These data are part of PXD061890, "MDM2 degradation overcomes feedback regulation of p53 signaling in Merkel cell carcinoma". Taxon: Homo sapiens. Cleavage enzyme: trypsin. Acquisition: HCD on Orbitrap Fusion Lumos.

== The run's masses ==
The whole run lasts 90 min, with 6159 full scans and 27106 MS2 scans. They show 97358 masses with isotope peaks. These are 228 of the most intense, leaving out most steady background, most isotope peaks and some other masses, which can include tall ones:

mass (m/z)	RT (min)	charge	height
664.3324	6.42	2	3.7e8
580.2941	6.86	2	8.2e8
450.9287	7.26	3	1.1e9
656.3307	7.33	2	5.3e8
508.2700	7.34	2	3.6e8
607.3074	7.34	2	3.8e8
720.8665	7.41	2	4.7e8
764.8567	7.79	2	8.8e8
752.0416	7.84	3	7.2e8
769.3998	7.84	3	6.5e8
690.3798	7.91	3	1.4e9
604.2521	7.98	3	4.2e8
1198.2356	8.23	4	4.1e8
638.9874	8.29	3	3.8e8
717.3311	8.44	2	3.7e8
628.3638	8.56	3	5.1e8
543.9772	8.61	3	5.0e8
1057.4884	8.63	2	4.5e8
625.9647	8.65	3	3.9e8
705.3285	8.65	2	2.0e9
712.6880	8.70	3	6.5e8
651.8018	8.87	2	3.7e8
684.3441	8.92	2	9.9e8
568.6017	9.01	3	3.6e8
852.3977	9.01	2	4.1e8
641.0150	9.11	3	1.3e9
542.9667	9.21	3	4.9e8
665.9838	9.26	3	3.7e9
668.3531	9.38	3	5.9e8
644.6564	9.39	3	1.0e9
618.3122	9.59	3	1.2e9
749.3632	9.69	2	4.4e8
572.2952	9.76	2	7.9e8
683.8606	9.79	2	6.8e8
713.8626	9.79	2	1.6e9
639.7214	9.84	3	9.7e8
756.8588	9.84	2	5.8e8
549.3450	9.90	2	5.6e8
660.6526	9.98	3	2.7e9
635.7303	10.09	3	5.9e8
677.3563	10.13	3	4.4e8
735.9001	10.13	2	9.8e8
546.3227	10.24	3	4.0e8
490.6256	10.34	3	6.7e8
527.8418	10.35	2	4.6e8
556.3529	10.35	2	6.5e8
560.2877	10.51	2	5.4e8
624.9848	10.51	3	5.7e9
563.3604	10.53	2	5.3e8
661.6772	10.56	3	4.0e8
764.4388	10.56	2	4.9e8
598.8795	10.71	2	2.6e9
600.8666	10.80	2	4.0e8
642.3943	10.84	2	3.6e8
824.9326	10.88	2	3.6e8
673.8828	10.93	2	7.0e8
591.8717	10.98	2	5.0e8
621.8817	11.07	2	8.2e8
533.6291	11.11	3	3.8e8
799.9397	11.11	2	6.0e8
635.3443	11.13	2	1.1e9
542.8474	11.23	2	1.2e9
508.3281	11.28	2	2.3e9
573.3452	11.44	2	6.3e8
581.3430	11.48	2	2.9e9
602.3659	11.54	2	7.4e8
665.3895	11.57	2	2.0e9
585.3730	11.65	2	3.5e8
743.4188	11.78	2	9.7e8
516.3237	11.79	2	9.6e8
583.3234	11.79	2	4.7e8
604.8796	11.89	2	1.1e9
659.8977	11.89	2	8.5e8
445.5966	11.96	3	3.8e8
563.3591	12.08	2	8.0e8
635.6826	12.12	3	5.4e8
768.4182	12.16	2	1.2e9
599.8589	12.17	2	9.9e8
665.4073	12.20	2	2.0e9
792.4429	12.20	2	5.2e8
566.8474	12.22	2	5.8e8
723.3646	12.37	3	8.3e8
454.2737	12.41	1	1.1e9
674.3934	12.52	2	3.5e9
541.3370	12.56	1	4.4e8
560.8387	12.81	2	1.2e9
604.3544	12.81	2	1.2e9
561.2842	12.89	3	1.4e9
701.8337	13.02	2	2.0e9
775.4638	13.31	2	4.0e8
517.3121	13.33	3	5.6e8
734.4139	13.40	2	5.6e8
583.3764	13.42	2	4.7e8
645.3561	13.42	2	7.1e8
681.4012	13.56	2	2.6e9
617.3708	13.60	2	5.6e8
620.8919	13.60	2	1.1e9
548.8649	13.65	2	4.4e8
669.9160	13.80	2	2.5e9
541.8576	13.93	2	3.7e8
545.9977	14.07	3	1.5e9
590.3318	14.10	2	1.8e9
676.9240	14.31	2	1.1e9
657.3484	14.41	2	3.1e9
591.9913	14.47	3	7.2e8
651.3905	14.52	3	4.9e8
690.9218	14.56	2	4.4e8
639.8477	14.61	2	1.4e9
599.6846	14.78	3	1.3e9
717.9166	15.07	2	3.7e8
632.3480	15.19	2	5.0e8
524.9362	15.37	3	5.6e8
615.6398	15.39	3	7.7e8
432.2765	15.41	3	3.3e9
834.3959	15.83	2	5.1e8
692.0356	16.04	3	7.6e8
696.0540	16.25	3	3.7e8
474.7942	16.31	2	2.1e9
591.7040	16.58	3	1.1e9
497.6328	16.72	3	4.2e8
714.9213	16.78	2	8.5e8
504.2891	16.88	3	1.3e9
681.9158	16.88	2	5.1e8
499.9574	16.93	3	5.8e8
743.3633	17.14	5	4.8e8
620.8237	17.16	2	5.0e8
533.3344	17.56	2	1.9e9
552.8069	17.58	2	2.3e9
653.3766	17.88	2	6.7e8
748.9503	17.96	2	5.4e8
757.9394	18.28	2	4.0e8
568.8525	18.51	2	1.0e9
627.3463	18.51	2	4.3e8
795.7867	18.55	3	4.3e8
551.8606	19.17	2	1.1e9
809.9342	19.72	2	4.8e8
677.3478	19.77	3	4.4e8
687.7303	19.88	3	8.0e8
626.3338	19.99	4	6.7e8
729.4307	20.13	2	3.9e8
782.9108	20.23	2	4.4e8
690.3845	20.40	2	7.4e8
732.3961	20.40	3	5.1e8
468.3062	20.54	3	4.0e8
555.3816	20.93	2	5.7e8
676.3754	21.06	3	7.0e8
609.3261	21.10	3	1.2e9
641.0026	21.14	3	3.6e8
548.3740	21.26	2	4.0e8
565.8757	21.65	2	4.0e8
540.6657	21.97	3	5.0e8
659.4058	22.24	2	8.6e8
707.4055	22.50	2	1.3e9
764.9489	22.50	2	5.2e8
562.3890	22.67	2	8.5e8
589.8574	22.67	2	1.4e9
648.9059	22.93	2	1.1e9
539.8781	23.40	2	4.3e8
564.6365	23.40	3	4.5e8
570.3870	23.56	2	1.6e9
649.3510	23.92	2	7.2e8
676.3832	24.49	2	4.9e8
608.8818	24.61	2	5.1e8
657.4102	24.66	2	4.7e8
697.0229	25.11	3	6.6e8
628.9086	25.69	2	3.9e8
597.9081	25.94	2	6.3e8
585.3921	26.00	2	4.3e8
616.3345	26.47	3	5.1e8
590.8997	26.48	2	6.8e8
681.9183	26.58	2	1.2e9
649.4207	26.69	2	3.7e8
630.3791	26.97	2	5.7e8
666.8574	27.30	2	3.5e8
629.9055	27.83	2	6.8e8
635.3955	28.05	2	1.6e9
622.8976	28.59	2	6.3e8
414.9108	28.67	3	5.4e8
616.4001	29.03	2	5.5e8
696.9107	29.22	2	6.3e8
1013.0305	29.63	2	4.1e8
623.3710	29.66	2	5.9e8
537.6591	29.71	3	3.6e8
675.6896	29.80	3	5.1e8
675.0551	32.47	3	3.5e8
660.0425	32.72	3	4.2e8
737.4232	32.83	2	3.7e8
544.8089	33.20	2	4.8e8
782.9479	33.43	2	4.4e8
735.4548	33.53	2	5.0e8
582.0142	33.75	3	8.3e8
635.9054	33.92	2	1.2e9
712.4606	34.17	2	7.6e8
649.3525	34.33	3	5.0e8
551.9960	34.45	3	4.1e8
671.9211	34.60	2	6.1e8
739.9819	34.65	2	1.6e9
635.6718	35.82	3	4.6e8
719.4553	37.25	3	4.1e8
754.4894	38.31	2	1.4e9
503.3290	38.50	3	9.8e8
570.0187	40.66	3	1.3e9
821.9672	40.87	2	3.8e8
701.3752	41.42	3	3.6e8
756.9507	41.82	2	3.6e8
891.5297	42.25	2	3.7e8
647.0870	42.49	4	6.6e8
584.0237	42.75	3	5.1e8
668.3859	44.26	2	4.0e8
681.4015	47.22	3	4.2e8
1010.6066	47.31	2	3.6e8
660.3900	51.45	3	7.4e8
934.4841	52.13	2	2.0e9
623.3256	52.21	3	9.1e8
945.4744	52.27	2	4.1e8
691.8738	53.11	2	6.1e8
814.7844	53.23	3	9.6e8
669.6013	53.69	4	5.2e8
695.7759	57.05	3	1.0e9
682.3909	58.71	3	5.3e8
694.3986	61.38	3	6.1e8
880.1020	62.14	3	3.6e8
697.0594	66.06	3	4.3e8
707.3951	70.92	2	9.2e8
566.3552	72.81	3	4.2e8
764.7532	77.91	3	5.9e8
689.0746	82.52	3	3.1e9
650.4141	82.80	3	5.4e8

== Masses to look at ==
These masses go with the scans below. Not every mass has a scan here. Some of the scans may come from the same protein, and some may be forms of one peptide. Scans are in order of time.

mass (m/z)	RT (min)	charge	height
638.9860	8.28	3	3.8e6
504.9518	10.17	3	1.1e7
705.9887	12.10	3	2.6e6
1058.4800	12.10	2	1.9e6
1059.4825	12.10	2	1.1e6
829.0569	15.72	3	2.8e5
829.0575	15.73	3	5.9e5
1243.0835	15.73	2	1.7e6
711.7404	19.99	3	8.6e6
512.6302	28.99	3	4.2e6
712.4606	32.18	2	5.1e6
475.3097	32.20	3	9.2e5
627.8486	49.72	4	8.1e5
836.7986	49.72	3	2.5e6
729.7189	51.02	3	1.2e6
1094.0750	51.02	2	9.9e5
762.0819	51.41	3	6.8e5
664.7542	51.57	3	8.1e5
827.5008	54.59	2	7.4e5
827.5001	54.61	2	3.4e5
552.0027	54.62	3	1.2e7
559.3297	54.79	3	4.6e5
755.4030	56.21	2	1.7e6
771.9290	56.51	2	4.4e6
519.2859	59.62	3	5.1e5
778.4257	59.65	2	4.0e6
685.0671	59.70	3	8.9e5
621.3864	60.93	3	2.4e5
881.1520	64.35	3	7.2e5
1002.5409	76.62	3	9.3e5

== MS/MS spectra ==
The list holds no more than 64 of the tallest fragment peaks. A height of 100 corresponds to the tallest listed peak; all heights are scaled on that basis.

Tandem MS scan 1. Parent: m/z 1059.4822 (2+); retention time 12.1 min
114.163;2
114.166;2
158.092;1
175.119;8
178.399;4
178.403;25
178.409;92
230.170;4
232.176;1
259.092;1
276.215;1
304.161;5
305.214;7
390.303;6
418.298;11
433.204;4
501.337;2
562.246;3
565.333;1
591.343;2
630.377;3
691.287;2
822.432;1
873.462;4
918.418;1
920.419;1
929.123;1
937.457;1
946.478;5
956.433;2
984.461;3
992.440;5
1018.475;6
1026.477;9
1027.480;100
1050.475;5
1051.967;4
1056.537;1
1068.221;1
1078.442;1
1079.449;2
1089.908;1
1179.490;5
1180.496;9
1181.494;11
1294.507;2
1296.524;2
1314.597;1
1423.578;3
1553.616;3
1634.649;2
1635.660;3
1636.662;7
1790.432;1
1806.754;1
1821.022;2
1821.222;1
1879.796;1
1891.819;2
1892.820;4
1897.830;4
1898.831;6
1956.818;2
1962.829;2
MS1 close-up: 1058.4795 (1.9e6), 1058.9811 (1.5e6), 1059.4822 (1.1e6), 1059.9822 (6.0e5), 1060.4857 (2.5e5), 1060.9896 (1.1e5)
First choice: [+304.2071]-LM[+15.9949]EQDTC[+57.0215]NLEEEER isolated at M+2 - 0.99
Protein: Structural maintenance of chromosomes protein 5 (SMC5, Q8IY18)
Assigned peaks:
1181.494 y9+2i
418.298 b1
1026.477 parent-64(2+)
1180.496 y9+i
175.119 y1
305.214 cleaved tag
1636.662 y13-64+2i
390.303 a1
1179.490 y9
304.161 y2
433.204 y3
873.462 b5-64
630.377 b3-64
562.246 y4
1635.660 y13-64+i
691.287 y5
1079.449 y8+i
501.337 b2-64
1294.507 y10
1634.649 y13-64
937.457 b5
1078.442 y8
918.418 y7
565.333 b2
158.092 y1-17
822.432 b4

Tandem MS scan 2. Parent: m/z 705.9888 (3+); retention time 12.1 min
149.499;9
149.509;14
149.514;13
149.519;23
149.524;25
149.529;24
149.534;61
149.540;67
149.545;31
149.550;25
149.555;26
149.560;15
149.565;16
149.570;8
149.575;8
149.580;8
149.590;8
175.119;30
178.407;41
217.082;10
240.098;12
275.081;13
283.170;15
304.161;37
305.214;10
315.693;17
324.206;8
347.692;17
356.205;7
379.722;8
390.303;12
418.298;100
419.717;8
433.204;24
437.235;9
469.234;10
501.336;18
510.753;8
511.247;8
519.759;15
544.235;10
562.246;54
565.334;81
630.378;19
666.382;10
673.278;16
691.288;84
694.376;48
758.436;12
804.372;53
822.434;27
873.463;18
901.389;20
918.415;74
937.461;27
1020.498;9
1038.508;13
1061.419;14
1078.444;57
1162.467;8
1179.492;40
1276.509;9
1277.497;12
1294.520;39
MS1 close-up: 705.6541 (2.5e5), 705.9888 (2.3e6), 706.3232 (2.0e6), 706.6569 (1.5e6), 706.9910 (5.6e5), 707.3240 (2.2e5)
First choice: [+304.2071]-LM[+15.9949]EQDTC[+57.0215]NLEEEER - 0.99
Protein: Structural maintenance of chromosomes protein 5 (SMC5, Q8IY18)
Assigned peaks:
418.298 b1
691.288 y5
565.334 b2
918.415 y7
1078.444 y8
562.246 y4
804.372 y6
694.376 b3
1179.492 y9
1294.520 y10
304.161 y2
175.119 y1
937.461 b5
822.434 b4
433.204 y3
901.389 y7-17
630.378 b3-64
873.463 b5-64
501.336 b2-64
673.278 y5-18
1061.419 y8-17
1038.508 b6
275.081 int. C[+57.0215]N
758.436 b4-64
1277.497 y10-17
390.303 a1
666.382 a3
305.214 cleaved tag
217.082 int. DT
544.235 y4-18
1276.509 y10-18
1020.498 b6-18
1162.467 y9-17

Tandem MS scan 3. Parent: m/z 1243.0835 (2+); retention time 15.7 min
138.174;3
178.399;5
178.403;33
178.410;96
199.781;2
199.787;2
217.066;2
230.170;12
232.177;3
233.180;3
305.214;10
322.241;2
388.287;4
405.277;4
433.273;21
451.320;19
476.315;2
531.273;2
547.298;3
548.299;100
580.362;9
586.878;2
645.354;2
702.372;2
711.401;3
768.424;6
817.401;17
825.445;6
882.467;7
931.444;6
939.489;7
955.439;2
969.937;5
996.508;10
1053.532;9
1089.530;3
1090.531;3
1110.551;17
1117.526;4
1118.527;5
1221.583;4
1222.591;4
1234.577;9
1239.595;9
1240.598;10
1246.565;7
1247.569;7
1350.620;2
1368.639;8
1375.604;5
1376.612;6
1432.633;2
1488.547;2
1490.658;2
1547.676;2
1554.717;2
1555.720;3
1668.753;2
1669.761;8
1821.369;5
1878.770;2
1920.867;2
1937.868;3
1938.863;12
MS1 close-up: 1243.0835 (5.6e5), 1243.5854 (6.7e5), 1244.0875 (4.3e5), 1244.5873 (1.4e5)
First choice: [+304.2071]-QDPGDNWEEGGGGGGGMEK[+304.2071] - 0.99
Protein: Protein CDV3 homolog (CDV3, Q9UKY7)
Assigned peaks:
548.299 b2
433.273 b1
451.320 y1
817.401 b5
1110.551 y10
305.214 cleaved tag
996.508 y8
1240.598 y11+i
1239.595 y11
1053.532 y9
580.362 y2
1234.577 parent-17(2+)
1368.639 y12
1247.569 b8+i
882.467 y6
1246.565 b8
939.489 y7
1376.612 b9+i
825.445 y5
768.424 y4
931.444 b6
1118.527 b7+i
1375.604 b9
1117.526 b7
1222.591 y11-18+i
405.277 a1
1221.583 y11-18
711.401 y3
1090.531 a7+i
1555.720 y13+i
1089.530 a7
1937.868 y17
645.354 b3
1350.620 y12-18
531.273 b2-17
1554.717 y13
702.372 b4
1668.753 y14
1432.633 b10

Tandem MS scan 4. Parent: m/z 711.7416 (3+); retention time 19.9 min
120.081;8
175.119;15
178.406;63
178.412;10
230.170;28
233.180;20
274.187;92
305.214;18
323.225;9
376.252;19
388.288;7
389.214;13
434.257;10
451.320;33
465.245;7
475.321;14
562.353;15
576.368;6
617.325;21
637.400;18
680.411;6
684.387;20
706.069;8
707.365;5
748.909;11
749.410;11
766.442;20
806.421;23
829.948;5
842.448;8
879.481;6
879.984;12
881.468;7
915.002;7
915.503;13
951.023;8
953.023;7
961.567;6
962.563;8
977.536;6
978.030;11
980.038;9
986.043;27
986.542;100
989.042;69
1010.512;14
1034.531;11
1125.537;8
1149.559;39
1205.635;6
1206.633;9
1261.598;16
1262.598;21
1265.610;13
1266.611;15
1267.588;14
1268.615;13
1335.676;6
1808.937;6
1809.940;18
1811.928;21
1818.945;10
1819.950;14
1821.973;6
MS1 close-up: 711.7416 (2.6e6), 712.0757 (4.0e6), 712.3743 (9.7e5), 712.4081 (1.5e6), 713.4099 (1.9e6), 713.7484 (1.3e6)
First choice: [+304.2071]-AVTK[+304.2071]DEDEWK[+304.2071] - 0.99
Protein: Protein CDV3 homolog (CDV3, Q9UKY7)
Assigned peaks:
451.320 y1
684.387 b7(2+)
766.442 y3
376.252 b1
637.400 y2
305.214 cleaved tag
562.353 b5(2+)
475.321 b2
1010.512 y5
879.984 y9(2+)+i
749.410 y3-17
748.909 b8(2+)
1125.537 y6
706.069 parent-17(3+)
881.468 y4
576.368 b3
879.481 y9(2+)
829.948 y8(2+)

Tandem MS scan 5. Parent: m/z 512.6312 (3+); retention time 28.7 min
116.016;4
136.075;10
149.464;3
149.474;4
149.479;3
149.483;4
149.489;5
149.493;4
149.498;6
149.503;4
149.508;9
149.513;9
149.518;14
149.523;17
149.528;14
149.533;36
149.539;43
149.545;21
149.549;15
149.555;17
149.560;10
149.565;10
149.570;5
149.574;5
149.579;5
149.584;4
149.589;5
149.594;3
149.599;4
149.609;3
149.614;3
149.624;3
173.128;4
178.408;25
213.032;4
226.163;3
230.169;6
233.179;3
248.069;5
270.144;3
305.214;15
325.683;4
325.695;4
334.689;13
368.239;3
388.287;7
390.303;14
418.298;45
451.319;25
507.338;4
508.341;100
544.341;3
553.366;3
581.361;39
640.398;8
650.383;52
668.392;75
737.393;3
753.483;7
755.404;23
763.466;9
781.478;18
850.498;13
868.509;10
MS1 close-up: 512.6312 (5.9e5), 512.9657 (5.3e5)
First choice: [+304.2071]-IYSLSC[+57.0215]GK[+304.2071] - 0.99
Protein: Nucleolar protein 10 (NOL10, Q9BSC4)
Assigned peaks:
508.341 y2
668.392 b3
650.383 b3-18
418.298 b1
581.361 b2
451.319 y1
755.404 y4
781.478 b4
305.214 cleaved tag
390.303 a1
850.498 b5-18
334.689 y3(2+)
136.075 immonium Y
868.509 b5
763.466 b4-18
640.398 a3
753.483 a4
248.069 int. SC[+57.0215]
553.366 a2
226.163 y1(2+)
737.393 y4-18

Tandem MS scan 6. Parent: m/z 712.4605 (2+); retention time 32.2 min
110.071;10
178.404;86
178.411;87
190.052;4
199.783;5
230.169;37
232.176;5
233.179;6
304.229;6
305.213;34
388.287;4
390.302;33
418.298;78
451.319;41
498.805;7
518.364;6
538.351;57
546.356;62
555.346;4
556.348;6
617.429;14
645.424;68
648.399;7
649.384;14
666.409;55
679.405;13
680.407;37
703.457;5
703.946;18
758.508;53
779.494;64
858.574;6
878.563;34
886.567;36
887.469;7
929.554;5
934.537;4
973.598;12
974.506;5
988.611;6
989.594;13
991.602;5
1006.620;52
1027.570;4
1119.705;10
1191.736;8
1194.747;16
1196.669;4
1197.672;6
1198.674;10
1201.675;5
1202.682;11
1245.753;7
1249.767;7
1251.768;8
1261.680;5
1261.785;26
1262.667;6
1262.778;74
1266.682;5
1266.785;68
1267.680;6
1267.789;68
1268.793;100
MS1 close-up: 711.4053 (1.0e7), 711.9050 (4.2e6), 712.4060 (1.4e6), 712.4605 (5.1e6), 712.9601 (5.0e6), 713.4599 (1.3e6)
First choice: [+304.2071]-IQVLQSK[+304.2071] - 0.99
Protein: Centromere protein F (CENPF, P49454) (or a close relative)
Assigned peaks:
418.298 b1
645.424 b3
779.494 y4
546.356 b2
538.351 y2
666.409 y3
758.508 b4
1006.620 y6
451.319 y1
886.567 b5
305.213 cleaved tag
878.563 y5
390.302 a1
703.946 parent-17(2+)
617.429 a3
649.384 y3-17
989.594 y6-17
973.598 b6
648.399 y3-18
988.611 y6-18
518.364 a2
858.574 a5
703.457 parent-18(2+)

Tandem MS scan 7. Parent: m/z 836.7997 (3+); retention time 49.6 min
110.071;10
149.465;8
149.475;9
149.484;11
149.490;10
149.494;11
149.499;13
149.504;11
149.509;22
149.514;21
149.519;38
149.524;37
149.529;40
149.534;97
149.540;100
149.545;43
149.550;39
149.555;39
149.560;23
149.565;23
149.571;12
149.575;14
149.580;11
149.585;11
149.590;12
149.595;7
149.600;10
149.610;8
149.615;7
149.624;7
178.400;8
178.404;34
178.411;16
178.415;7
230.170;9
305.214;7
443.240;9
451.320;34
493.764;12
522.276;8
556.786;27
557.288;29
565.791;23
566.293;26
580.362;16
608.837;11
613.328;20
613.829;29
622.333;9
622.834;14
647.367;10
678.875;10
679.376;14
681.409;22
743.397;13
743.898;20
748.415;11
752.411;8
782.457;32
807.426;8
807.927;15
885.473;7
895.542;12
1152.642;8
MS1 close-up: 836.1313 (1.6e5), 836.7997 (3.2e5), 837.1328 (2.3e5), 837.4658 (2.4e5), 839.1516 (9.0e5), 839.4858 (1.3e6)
First choice: [+304.2071]-NVETHTGSLIEQLTTEK[+304.2071] - 0.99
Protein: Transcriptional repressor NF-X1 (NFX1, Q12986)
Assigned peaks:
451.320 y1
782.457 y4
613.829 b9-18(2+)+i
557.288 b8-18(2+)+i
556.786 b8-18(2+)
566.293 b8(2+)+i
565.791 b8(2+)
681.409 y3
743.898 b11(2+)+i
613.328 b9-18(2+)
580.362 y2
807.927 b12(2+)+i
679.376 b10(2+)+i
743.397 b11(2+)
493.764 b6(2+)
895.542 y5
748.415 b4
647.367 b3
110.071 immonium H
678.875 b10(2+)
443.240 b5(2+)
622.333 b9(2+)
1152.642 y7
522.276 b7(2+)
807.426 b12(2+)
885.473 b5
305.214 cleaved tag

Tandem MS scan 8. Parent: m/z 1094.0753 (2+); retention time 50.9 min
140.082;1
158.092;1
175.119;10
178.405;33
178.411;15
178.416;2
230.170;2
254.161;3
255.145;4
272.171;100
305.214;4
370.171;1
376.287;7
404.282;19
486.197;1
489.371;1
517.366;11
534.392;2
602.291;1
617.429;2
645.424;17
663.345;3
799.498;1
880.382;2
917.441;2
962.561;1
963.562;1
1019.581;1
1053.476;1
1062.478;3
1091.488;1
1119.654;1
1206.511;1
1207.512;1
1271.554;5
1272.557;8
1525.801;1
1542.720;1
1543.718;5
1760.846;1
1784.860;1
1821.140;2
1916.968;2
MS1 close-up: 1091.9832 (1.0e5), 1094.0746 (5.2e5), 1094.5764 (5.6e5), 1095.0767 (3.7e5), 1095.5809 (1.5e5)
First choice: [+304.2071]-VIQPGYGVQYDYLDPR - 0.99
Protein: Isoform 1 of 5-taurinomethyluridine-[tRNA] synthase subunit MTO1, mitochondrial (MTO1, Q9Y2Z2-2) (or a close relative)
Assigned peaks:
272.171 y2
404.282 b1
645.424 b3
517.366 b2
175.119 y1
376.287 a1
255.145 y2-17
305.214 cleaved tag
663.345 y5
254.161 y2-18
617.429 a3
602.291 int. PGYGVQ
963.562 b6+i
158.092 y1-17
1542.720 y13
962.561 b6
489.371 a2
799.498 b5
370.171 y3-17
1019.581 b7

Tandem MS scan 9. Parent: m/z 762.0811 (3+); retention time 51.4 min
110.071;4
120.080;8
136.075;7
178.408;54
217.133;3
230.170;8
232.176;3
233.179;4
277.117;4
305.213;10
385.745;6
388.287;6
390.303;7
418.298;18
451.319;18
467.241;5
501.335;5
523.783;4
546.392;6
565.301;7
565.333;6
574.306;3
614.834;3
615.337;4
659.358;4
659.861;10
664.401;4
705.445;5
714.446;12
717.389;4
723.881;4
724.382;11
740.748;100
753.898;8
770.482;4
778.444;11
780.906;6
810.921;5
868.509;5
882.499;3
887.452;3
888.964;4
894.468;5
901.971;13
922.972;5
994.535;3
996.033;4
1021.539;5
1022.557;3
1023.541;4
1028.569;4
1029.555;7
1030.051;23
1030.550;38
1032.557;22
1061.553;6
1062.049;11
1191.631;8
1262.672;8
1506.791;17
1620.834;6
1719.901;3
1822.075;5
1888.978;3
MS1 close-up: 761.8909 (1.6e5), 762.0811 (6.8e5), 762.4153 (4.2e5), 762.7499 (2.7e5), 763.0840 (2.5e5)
First choice: [+304.2071]-LM[+15.9949]VNPFAYEEYRK[+304.2071] - 0.99
Protein: Nucleolar protein 10 (NOL10, Q9BSC4)
Assigned peaks:
740.748 parent-64(3+)
451.319 y1
418.298 b1
1506.791 y9
714.446 b4-64
778.444 b4
305.213 cleaved tag
120.080 immonium F
753.898 y9(2+)
1191.631 y6
1262.672 y7
390.303 a1
136.075 immonium Y
385.745 y3(2+)
565.333 b2
1620.834 y10
810.921 y10(2+)
501.335 b2-64
1028.569 y5
770.482 y3
664.401 b3
882.499 y4-17
1719.901 y11
1022.557 b6

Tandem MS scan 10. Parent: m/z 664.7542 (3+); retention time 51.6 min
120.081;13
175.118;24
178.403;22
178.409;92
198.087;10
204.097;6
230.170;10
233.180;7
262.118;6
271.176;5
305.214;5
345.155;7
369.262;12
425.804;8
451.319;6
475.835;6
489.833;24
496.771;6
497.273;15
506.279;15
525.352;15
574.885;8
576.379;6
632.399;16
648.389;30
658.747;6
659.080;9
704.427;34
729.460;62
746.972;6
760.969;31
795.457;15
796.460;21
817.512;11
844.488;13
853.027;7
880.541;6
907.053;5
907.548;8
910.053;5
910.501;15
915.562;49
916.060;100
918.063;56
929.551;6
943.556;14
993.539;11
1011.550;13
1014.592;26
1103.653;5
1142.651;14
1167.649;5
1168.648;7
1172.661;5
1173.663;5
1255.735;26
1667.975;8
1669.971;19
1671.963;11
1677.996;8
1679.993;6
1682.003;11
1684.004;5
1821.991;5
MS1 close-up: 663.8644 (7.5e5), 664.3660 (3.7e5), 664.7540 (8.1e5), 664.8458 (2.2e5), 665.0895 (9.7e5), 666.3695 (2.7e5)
First choice: [+304.2071]-K[+304.2071]LQAVDSGLIALR - 0.99
Protein: Structural maintenance of chromosomes protein 5 (SMC5, Q8IY18)
Assigned peaks:
729.460 y7
704.427 b8(2+)
760.969 b9(2+)
1014.592 y10
1255.735 y12
175.118 y1
489.833 b3(2+)
632.399 b6(2+)
525.352 b4(2+)
943.556 y9
1142.651 y11
844.488 y8
369.262 b1(2+)
817.512 b10(2+)
659.080 parent-17(3+)
425.804 b2(2+)
574.885 b5(2+)
853.027 b11(2+)
658.747 parent-18(3+)
271.176 y2-17
305.214 cleaved tag

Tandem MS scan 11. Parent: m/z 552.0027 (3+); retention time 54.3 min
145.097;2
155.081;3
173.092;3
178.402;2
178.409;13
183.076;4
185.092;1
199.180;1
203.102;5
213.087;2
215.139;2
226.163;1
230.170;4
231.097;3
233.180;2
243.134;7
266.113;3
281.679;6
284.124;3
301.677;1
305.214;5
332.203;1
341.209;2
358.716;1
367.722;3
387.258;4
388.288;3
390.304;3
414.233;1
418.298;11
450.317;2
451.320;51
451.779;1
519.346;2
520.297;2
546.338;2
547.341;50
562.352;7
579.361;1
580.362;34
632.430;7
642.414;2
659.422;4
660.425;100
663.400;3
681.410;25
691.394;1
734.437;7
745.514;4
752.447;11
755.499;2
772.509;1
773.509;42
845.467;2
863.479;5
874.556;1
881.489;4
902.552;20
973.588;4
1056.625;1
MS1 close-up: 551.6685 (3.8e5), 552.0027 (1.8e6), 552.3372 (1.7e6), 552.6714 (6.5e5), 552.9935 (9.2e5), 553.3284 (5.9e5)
First choice: [+304.2071]-IELLEATEK[+304.2071] - 0.99
Protein: Structural maintenance of chromosomes protein 5 (SMC5, Q8IY18)
Assigned peaks:
660.425 b3
451.320 y1
547.341 b2
773.509 b4
580.362 y2
681.410 y3
902.552 b5
752.447 y4
418.298 b1
243.134 int. EL
562.352 y2-18
734.437 y4-18
632.430 a3
281.679 y2-18(2+)
305.214 cleaved tag
863.479 y5-18
203.102 int. TE-28
881.489 y5
973.588 b6
745.514 a4
173.092 int. AT
367.722 y4-18(2+)
390.304 a1
155.081 int. AT-18
231.097 int. TE
663.400 y3-18
642.414 b3-18
519.346 a2
341.209 y3(2+)
213.087 int. TE-18
215.139 int. EL-28
755.499 b4-18
145.097 int. AT-28
874.556 a5
226.163 y1(2+)
1056.625 b7-18
332.203 y3-18(2+)

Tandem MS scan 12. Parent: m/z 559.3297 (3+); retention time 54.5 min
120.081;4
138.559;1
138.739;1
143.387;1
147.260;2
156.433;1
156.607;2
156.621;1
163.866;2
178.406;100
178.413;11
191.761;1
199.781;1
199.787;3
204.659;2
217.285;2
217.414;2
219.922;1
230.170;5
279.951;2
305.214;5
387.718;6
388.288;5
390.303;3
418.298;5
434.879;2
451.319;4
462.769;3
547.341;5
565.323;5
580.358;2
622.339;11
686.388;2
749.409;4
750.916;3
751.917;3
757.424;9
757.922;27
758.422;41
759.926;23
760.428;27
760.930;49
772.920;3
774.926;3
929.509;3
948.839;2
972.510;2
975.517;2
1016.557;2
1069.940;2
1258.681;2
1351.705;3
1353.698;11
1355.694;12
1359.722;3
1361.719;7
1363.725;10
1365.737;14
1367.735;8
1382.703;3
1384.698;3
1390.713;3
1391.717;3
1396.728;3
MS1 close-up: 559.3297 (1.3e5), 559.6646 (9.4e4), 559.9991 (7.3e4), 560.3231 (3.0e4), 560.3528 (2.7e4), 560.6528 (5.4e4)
First choice: [+304.2071]-IELLEATEK[+304.2071], carrying a sodium ion in place of a proton (+21.982 Da) at an undetermined site - 0.40; else none of these - 0.60
Protein: Structural maintenance of chromosomes protein 5 (SMC5, Q8IY18), if the peptide is right
Assigned peaks:
418.298 b1
565.323 y7(2+)
547.341 b2
305.214 cleaved tag
451.319 y1
390.303 a1
1258.681 y8
580.358 y2
1016.557 y6

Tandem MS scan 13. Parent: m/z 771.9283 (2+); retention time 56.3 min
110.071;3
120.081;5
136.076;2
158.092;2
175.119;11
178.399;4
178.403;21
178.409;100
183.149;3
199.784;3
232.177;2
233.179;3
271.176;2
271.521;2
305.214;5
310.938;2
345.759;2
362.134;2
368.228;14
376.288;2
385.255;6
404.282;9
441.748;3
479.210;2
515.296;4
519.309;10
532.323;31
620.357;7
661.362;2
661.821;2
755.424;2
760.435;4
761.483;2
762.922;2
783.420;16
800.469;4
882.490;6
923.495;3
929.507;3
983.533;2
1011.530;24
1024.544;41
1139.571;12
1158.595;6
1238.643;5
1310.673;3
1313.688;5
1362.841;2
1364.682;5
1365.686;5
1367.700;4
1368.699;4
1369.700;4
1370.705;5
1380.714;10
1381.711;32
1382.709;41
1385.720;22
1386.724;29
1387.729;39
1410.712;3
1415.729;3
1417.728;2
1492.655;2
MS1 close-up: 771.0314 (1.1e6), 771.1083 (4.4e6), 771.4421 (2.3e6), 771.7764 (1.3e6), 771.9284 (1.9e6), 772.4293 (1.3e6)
First choice: [+304.2071]-VDTYVEFPLR - 0.99
Protein: Ubiquitin carboxyl-terminal hydrolase 3 (USP3, Q9Y6I4)
Assigned peaks:
1024.544 y8
532.323 y4
1011.530 b6
783.420 b4
368.228 y3-17
1139.571 y9
175.119 y1
519.309 b2
404.282 b1
620.357 b3
385.255 y3
882.490 b5
1158.595 b7
120.081 immonium F
305.214 cleaved tag
515.296 y4-17
760.435 y6
923.495 y7
983.533 a6
661.362 y5
755.424 a4
376.288 a1
158.092 y1-17
762.922 parent-18(2+)
479.210 int. DTYV
136.076 immonium Y
271.176 y2-17

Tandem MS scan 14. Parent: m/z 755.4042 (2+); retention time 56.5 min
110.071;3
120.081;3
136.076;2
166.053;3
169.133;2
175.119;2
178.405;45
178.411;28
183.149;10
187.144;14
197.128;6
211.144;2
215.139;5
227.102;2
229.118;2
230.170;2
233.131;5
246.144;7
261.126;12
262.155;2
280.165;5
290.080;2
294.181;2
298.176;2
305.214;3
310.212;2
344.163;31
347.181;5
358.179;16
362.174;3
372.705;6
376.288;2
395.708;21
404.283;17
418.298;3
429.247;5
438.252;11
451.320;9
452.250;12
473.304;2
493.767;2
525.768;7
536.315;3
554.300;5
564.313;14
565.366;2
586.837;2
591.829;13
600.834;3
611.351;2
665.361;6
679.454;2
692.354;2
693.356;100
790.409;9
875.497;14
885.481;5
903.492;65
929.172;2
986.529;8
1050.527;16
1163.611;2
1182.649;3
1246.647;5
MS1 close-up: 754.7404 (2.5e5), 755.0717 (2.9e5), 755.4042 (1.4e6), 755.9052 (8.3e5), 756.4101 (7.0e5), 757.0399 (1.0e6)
First choice: [+304.2071]-VC[+57.0215]EPIM[+15.9949]LTIN - 0.99
Protein: Structural maintenance of chromosomes protein 5 (SMC5, Q8IY18)
Assigned peaks:
693.356 b3
903.492 b5
344.163 int. M[+15.9949]LT-18
404.283 b1
358.179 int. PIM[+15.9949]
1050.527 b6
875.497 a5
187.144 int. LT-28
564.313 b2
261.126 int. IM[+15.9949]
183.149 int. PI-28
790.409 b4
986.529 b6-64
246.144 y2
665.361 a3
197.128 int. LT-18
215.139 int. LT
233.131 int. IM[+15.9949]-28
1246.647 b8-18
885.481 b5-18
362.174 int. M[+15.9949]LT
536.315 a2
305.214 cleaved tag
229.118 y2-17
376.288 a1
211.144 int. PI
1163.611 b7
290.080 int. C[+57.0215]E
227.102 int. EP

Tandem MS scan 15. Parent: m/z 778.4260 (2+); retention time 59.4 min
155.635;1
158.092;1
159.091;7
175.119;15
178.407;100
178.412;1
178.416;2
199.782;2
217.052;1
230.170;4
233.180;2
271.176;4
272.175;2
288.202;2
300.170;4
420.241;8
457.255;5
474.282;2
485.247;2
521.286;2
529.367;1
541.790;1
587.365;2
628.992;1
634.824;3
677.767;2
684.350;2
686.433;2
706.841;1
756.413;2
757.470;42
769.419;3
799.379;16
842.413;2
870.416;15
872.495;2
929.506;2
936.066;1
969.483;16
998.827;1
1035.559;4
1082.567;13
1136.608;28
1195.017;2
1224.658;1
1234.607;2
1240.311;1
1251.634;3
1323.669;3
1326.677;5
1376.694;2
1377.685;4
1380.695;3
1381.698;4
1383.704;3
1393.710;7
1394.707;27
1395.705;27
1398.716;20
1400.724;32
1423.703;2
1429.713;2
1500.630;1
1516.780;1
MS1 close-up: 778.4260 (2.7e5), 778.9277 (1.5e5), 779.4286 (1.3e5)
First choice: [+304.2071]-DTYDAVLWLR - 0.99
Protein: Structural maintenance of chromosomes protein 5 (SMC5, Q8IY18)
Assigned peaks:
757.470 y6
1136.608 y9
799.379 b4
969.483 b6
175.119 y1
870.416 b5
1082.567 b7
420.241 b1
159.091 immonium W
457.255 y3-17
271.176 y2-17
1035.559 y8
769.419 parent-18(2+)
474.282 y3
872.495 y7
587.365 y4
686.433 y5
288.202 y2
684.350 b3
521.286 b2
158.092 y1-17

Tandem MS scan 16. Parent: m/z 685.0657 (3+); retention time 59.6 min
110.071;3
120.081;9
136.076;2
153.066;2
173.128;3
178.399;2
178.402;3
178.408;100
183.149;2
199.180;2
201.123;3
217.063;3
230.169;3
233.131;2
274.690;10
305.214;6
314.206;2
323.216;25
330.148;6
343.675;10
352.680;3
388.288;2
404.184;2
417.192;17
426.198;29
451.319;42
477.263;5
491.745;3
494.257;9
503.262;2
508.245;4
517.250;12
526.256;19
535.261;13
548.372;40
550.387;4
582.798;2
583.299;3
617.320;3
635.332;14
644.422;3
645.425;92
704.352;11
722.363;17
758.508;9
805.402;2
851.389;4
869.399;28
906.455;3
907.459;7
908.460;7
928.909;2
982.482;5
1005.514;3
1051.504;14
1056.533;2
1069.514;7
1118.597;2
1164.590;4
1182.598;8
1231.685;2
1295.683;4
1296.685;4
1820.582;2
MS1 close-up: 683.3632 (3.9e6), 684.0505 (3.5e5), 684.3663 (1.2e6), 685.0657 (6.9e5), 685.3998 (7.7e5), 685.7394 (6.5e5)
First choice: [+304.2071]-GN[+0.9840]GTSM[+15.9949]ISLIIPPK[+304.2071] - 0.98
Protein: Eukaryotic peptide chain release factor subunit 1 (ETF1, P62495)
Assigned peaks:
645.425 y3
451.319 y1
548.372 y2
869.399 b6
323.216 y3(2+)
722.363 b5
635.332 b4
1051.504 b8-18
704.352 b5-18
274.690 y2(2+)
758.508 y4
1182.598 b9
1069.514 b8
305.214 cleaved tag
477.263 b2
982.482 b7
1164.590 b9-18
1296.685 b10+i
1295.683 b10
851.389 b6-18
173.128 int. IS-28
1005.514 b8-64
201.123 int. IS
617.320 b4-18
1118.597 b9-64
805.402 b6-64
1231.685 b10-64
314.206 int. ISL

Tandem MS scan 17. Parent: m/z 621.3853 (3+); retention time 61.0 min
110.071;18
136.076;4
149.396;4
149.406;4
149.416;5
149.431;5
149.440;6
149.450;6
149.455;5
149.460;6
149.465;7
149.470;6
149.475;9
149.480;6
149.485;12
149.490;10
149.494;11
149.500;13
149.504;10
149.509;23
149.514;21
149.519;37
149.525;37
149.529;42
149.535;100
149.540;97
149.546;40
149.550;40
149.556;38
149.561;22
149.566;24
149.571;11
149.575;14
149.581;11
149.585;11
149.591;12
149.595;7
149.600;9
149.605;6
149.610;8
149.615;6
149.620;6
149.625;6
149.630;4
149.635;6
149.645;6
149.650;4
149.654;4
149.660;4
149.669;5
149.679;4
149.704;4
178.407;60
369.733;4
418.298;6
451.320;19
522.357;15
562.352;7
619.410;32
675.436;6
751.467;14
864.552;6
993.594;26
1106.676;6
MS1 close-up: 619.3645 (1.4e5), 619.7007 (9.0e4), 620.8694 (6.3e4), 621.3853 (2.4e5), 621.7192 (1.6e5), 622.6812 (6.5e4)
First choice: [+304.2071]-IIGYLEIHPAK[+304.2071] - 0.90
Protein: Metastasis-associated protein MTA3 (MTA3, Q9BTC8)
Assigned peaks:
619.410 y3
993.594 b6
451.320 y1
110.071 immonium H
522.357 y2
751.467 b4
864.552 b5
1106.676 b7
418.298 b1
136.076 immonium Y

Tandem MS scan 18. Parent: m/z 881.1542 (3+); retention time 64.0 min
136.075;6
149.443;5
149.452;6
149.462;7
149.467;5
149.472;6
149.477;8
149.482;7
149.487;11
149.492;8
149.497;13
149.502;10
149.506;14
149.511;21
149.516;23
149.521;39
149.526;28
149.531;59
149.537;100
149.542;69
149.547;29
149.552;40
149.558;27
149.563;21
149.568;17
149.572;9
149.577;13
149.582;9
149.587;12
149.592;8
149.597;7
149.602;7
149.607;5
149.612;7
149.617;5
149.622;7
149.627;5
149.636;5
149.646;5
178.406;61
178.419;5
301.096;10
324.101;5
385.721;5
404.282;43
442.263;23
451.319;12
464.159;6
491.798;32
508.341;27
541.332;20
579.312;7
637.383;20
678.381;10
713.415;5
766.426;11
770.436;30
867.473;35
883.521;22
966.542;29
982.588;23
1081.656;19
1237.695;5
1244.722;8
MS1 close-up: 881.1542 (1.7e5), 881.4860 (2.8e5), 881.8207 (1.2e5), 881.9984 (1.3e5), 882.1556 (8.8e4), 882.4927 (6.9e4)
First choice: [+304.2071]-VPPN[+0.9840]GLVVYC[+57.0215]GTIVTEEGK[+304.2071] - 0.95
Protein: Eukaryotic peptide chain release factor subunit 1 (ETF1, P62495)
Assigned peaks:
404.282 b1
867.473 y5
770.436 b5
966.542 y6
508.341 y2
982.588 b7
883.521 b6
637.383 y3
1081.656 b8
451.319 y1
766.426 y4
1244.722 b9
579.312 int. PPN[+0.9840]GLV
136.075 immonium Y
1237.695 y9
713.415 b4

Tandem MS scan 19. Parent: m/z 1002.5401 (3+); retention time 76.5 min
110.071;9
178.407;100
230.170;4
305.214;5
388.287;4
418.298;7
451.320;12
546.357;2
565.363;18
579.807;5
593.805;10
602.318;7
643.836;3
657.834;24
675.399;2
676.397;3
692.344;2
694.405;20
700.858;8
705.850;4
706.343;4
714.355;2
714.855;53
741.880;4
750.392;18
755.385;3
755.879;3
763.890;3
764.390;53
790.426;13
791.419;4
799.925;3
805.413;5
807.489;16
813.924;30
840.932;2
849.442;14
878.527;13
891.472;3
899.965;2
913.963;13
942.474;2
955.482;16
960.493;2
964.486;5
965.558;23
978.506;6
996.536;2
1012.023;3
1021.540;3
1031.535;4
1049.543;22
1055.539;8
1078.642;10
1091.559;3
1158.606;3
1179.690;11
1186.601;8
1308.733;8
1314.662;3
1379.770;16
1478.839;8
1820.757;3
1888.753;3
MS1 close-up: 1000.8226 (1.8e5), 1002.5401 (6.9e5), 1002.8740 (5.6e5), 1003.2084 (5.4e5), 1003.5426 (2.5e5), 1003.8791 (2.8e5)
First choice: [+304.2071]-LQEDTSAHQNVVAETLSALENK[+304.2071] - 0.99
Protein: Centromere protein F (CENPF, P49454)
Assigned peaks:
764.390 b11(2+)
714.855 b10(2+)
813.924 b12(2+)
657.834 b9(2+)
965.558 y6
1049.543 b7
694.405 y3
565.363 y2
1379.770 y10
807.489 y4
955.482 b15-18(2+)
849.442 b13(2+)
878.527 y5
913.963 b14(2+)
790.426 b4
451.320 y1
1179.690 y8
1078.642 y7
593.805 b8(2+)
110.071 immonium H
1186.601 b8
1478.839 y11
1055.539 b17-18(2+)
1308.733 y9
418.298 b1
978.506 b6
964.486 b15(2+)
805.413 b12-17(2+)
305.214 cleaved tag
1031.535 b7-18
706.343 b10-17(2+)
705.850 b10-18(2+)
755.879 b11-17(2+)
1012.023 b16-18(2+)
755.385 b11-18(2+)
891.472 b5
1158.606 a8
1091.559 b18-17(2+)
676.397 y3-18
1314.662 b9
675.399 b3
960.493 b6-18
996.536 parent-18(3+)
546.357 b2
840.932 b13-17(2+)

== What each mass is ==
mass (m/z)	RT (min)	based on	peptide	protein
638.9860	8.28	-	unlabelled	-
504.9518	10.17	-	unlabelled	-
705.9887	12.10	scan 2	[+304.2071]-LM[+15.9949]EQDTC[+57.0215]NLEEEER	SMC5
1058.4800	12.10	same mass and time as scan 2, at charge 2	[+304.2071]-LM[+15.9949]EQDTC[+57.0215]NLEEEER	SMC5
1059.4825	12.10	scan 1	[+304.2071]-LM[+15.9949]EQDTC[+57.0215]NLEEEER isolated at M+2	SMC5
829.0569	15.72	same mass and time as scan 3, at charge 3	[+304.2071]-QDPGDNWEEGGGGGGGMEK[+304.2071]	CDV3
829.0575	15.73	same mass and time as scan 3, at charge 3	[+304.2071]-QDPGDNWEEGGGGGGGMEK[+304.2071]	CDV3
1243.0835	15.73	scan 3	[+304.2071]-QDPGDNWEEGGGGGGGMEK[+304.2071]	CDV3
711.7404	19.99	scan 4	[+304.2071]-AVTK[+304.2071]DEDEWK[+304.2071]	CDV3
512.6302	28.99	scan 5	[+304.2071]-IYSLSC[+57.0215]GK[+304.2071]	NOL10
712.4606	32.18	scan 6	[+304.2071]-IQVLQSK[+304.2071]	CENPF (or a close relative)
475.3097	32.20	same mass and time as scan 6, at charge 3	[+304.2071]-IQVLQSK[+304.2071]	CENPF (or a close relative)
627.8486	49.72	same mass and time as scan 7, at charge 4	[+304.2071]-NVETHTGSLIEQLTTEK[+304.2071]	NFX1
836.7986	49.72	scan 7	[+304.2071]-NVETHTGSLIEQLTTEK[+304.2071]	NFX1
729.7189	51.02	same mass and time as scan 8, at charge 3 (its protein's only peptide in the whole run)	[+304.2071]-VIQPGYGVQYDYLDPR	MTO1 (or a close relative) (rests on one peptide)
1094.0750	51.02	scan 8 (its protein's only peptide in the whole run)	[+304.2071]-VIQPGYGVQYDYLDPR	MTO1 (or a close relative) (rests on one peptide)
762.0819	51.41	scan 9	[+304.2071]-LM[+15.9949]VNPFAYEEYRK[+304.2071]	NOL10
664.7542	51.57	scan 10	[+304.2071]-K[+304.2071]LQAVDSGLIALR	SMC5
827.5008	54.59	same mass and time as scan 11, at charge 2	[+304.2071]-IELLEATEK[+304.2071]	SMC5
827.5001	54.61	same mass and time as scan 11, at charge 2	[+304.2071]-IELLEATEK[+304.2071]	SMC5
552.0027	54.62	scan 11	[+304.2071]-IELLEATEK[+304.2071]	SMC5
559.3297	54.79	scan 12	[+304.2071]-IELLEATEK[+304.2071] and a sodium ion in place of a proton (+21.982 Da), position not fixed by the fragments (only a guess)	SMC5, if the peptide is right
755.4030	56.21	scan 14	[+304.2071]-VC[+57.0215]EPIM[+15.9949]LTIN	SMC5
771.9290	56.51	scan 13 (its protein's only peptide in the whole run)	[+304.2071]-VDTYVEFPLR	USP3 (rests on one peptide)
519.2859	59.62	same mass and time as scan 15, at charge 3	[+304.2071]-DTYDAVLWLR	SMC5
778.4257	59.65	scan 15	[+304.2071]-DTYDAVLWLR	SMC5
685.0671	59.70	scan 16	[+304.2071]-GN[+0.9840]GTSM[+15.9949]ISLIIPPK[+304.2071]	ETF1
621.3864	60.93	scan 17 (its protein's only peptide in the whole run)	[+304.2071]-IIGYLEIHPAK[+304.2071]	MTA3 (rests on one peptide)
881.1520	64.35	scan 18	[+304.2071]-VPPN[+0.9840]GLVVYC[+57.0215]GTIVTEEGK[+304.2071]	ETF1
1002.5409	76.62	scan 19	[+304.2071]-LQEDTSAHQNVVAETLSALENK[+304.2071]	CENPF

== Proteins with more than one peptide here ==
- Scans 1, 2, 10, 11, 14 and 15: 5 peptides of Structural maintenance of chromosomes protein 5 (SMC5, Q8IY18). These scans cover residues 193-201, 462-471, 481-490, 665-677 and 720-733 of its 1101 residues. Scan 12 may belong here too.
- Scans 3 and 4: 2 peptides of Protein CDV3 homolog (CDV3, Q9UKY7). These scans cover residues 77-86 and 118-136 of its 258 residues.
- Scans 5 and 9: 2 peptides of Nucleolar protein 10 (NOL10, Q9BSC4). These scans cover residues 11-18 and 414-426 of its 688 residues.
- Scans 6 and 19: 2 peptides of Centromere protein F (CENPF, P49454). These scans cover residues 888-909 and 2569-2575 of its 3114 residues. 1 of the peptides could also come from a close relative.
- Scans 16 and 18: 2 peptides of Eukaryotic peptide chain release factor subunit 1 (ETF1, P62495). These scans cover residues 29-42 and 88-106 of its 437 residues.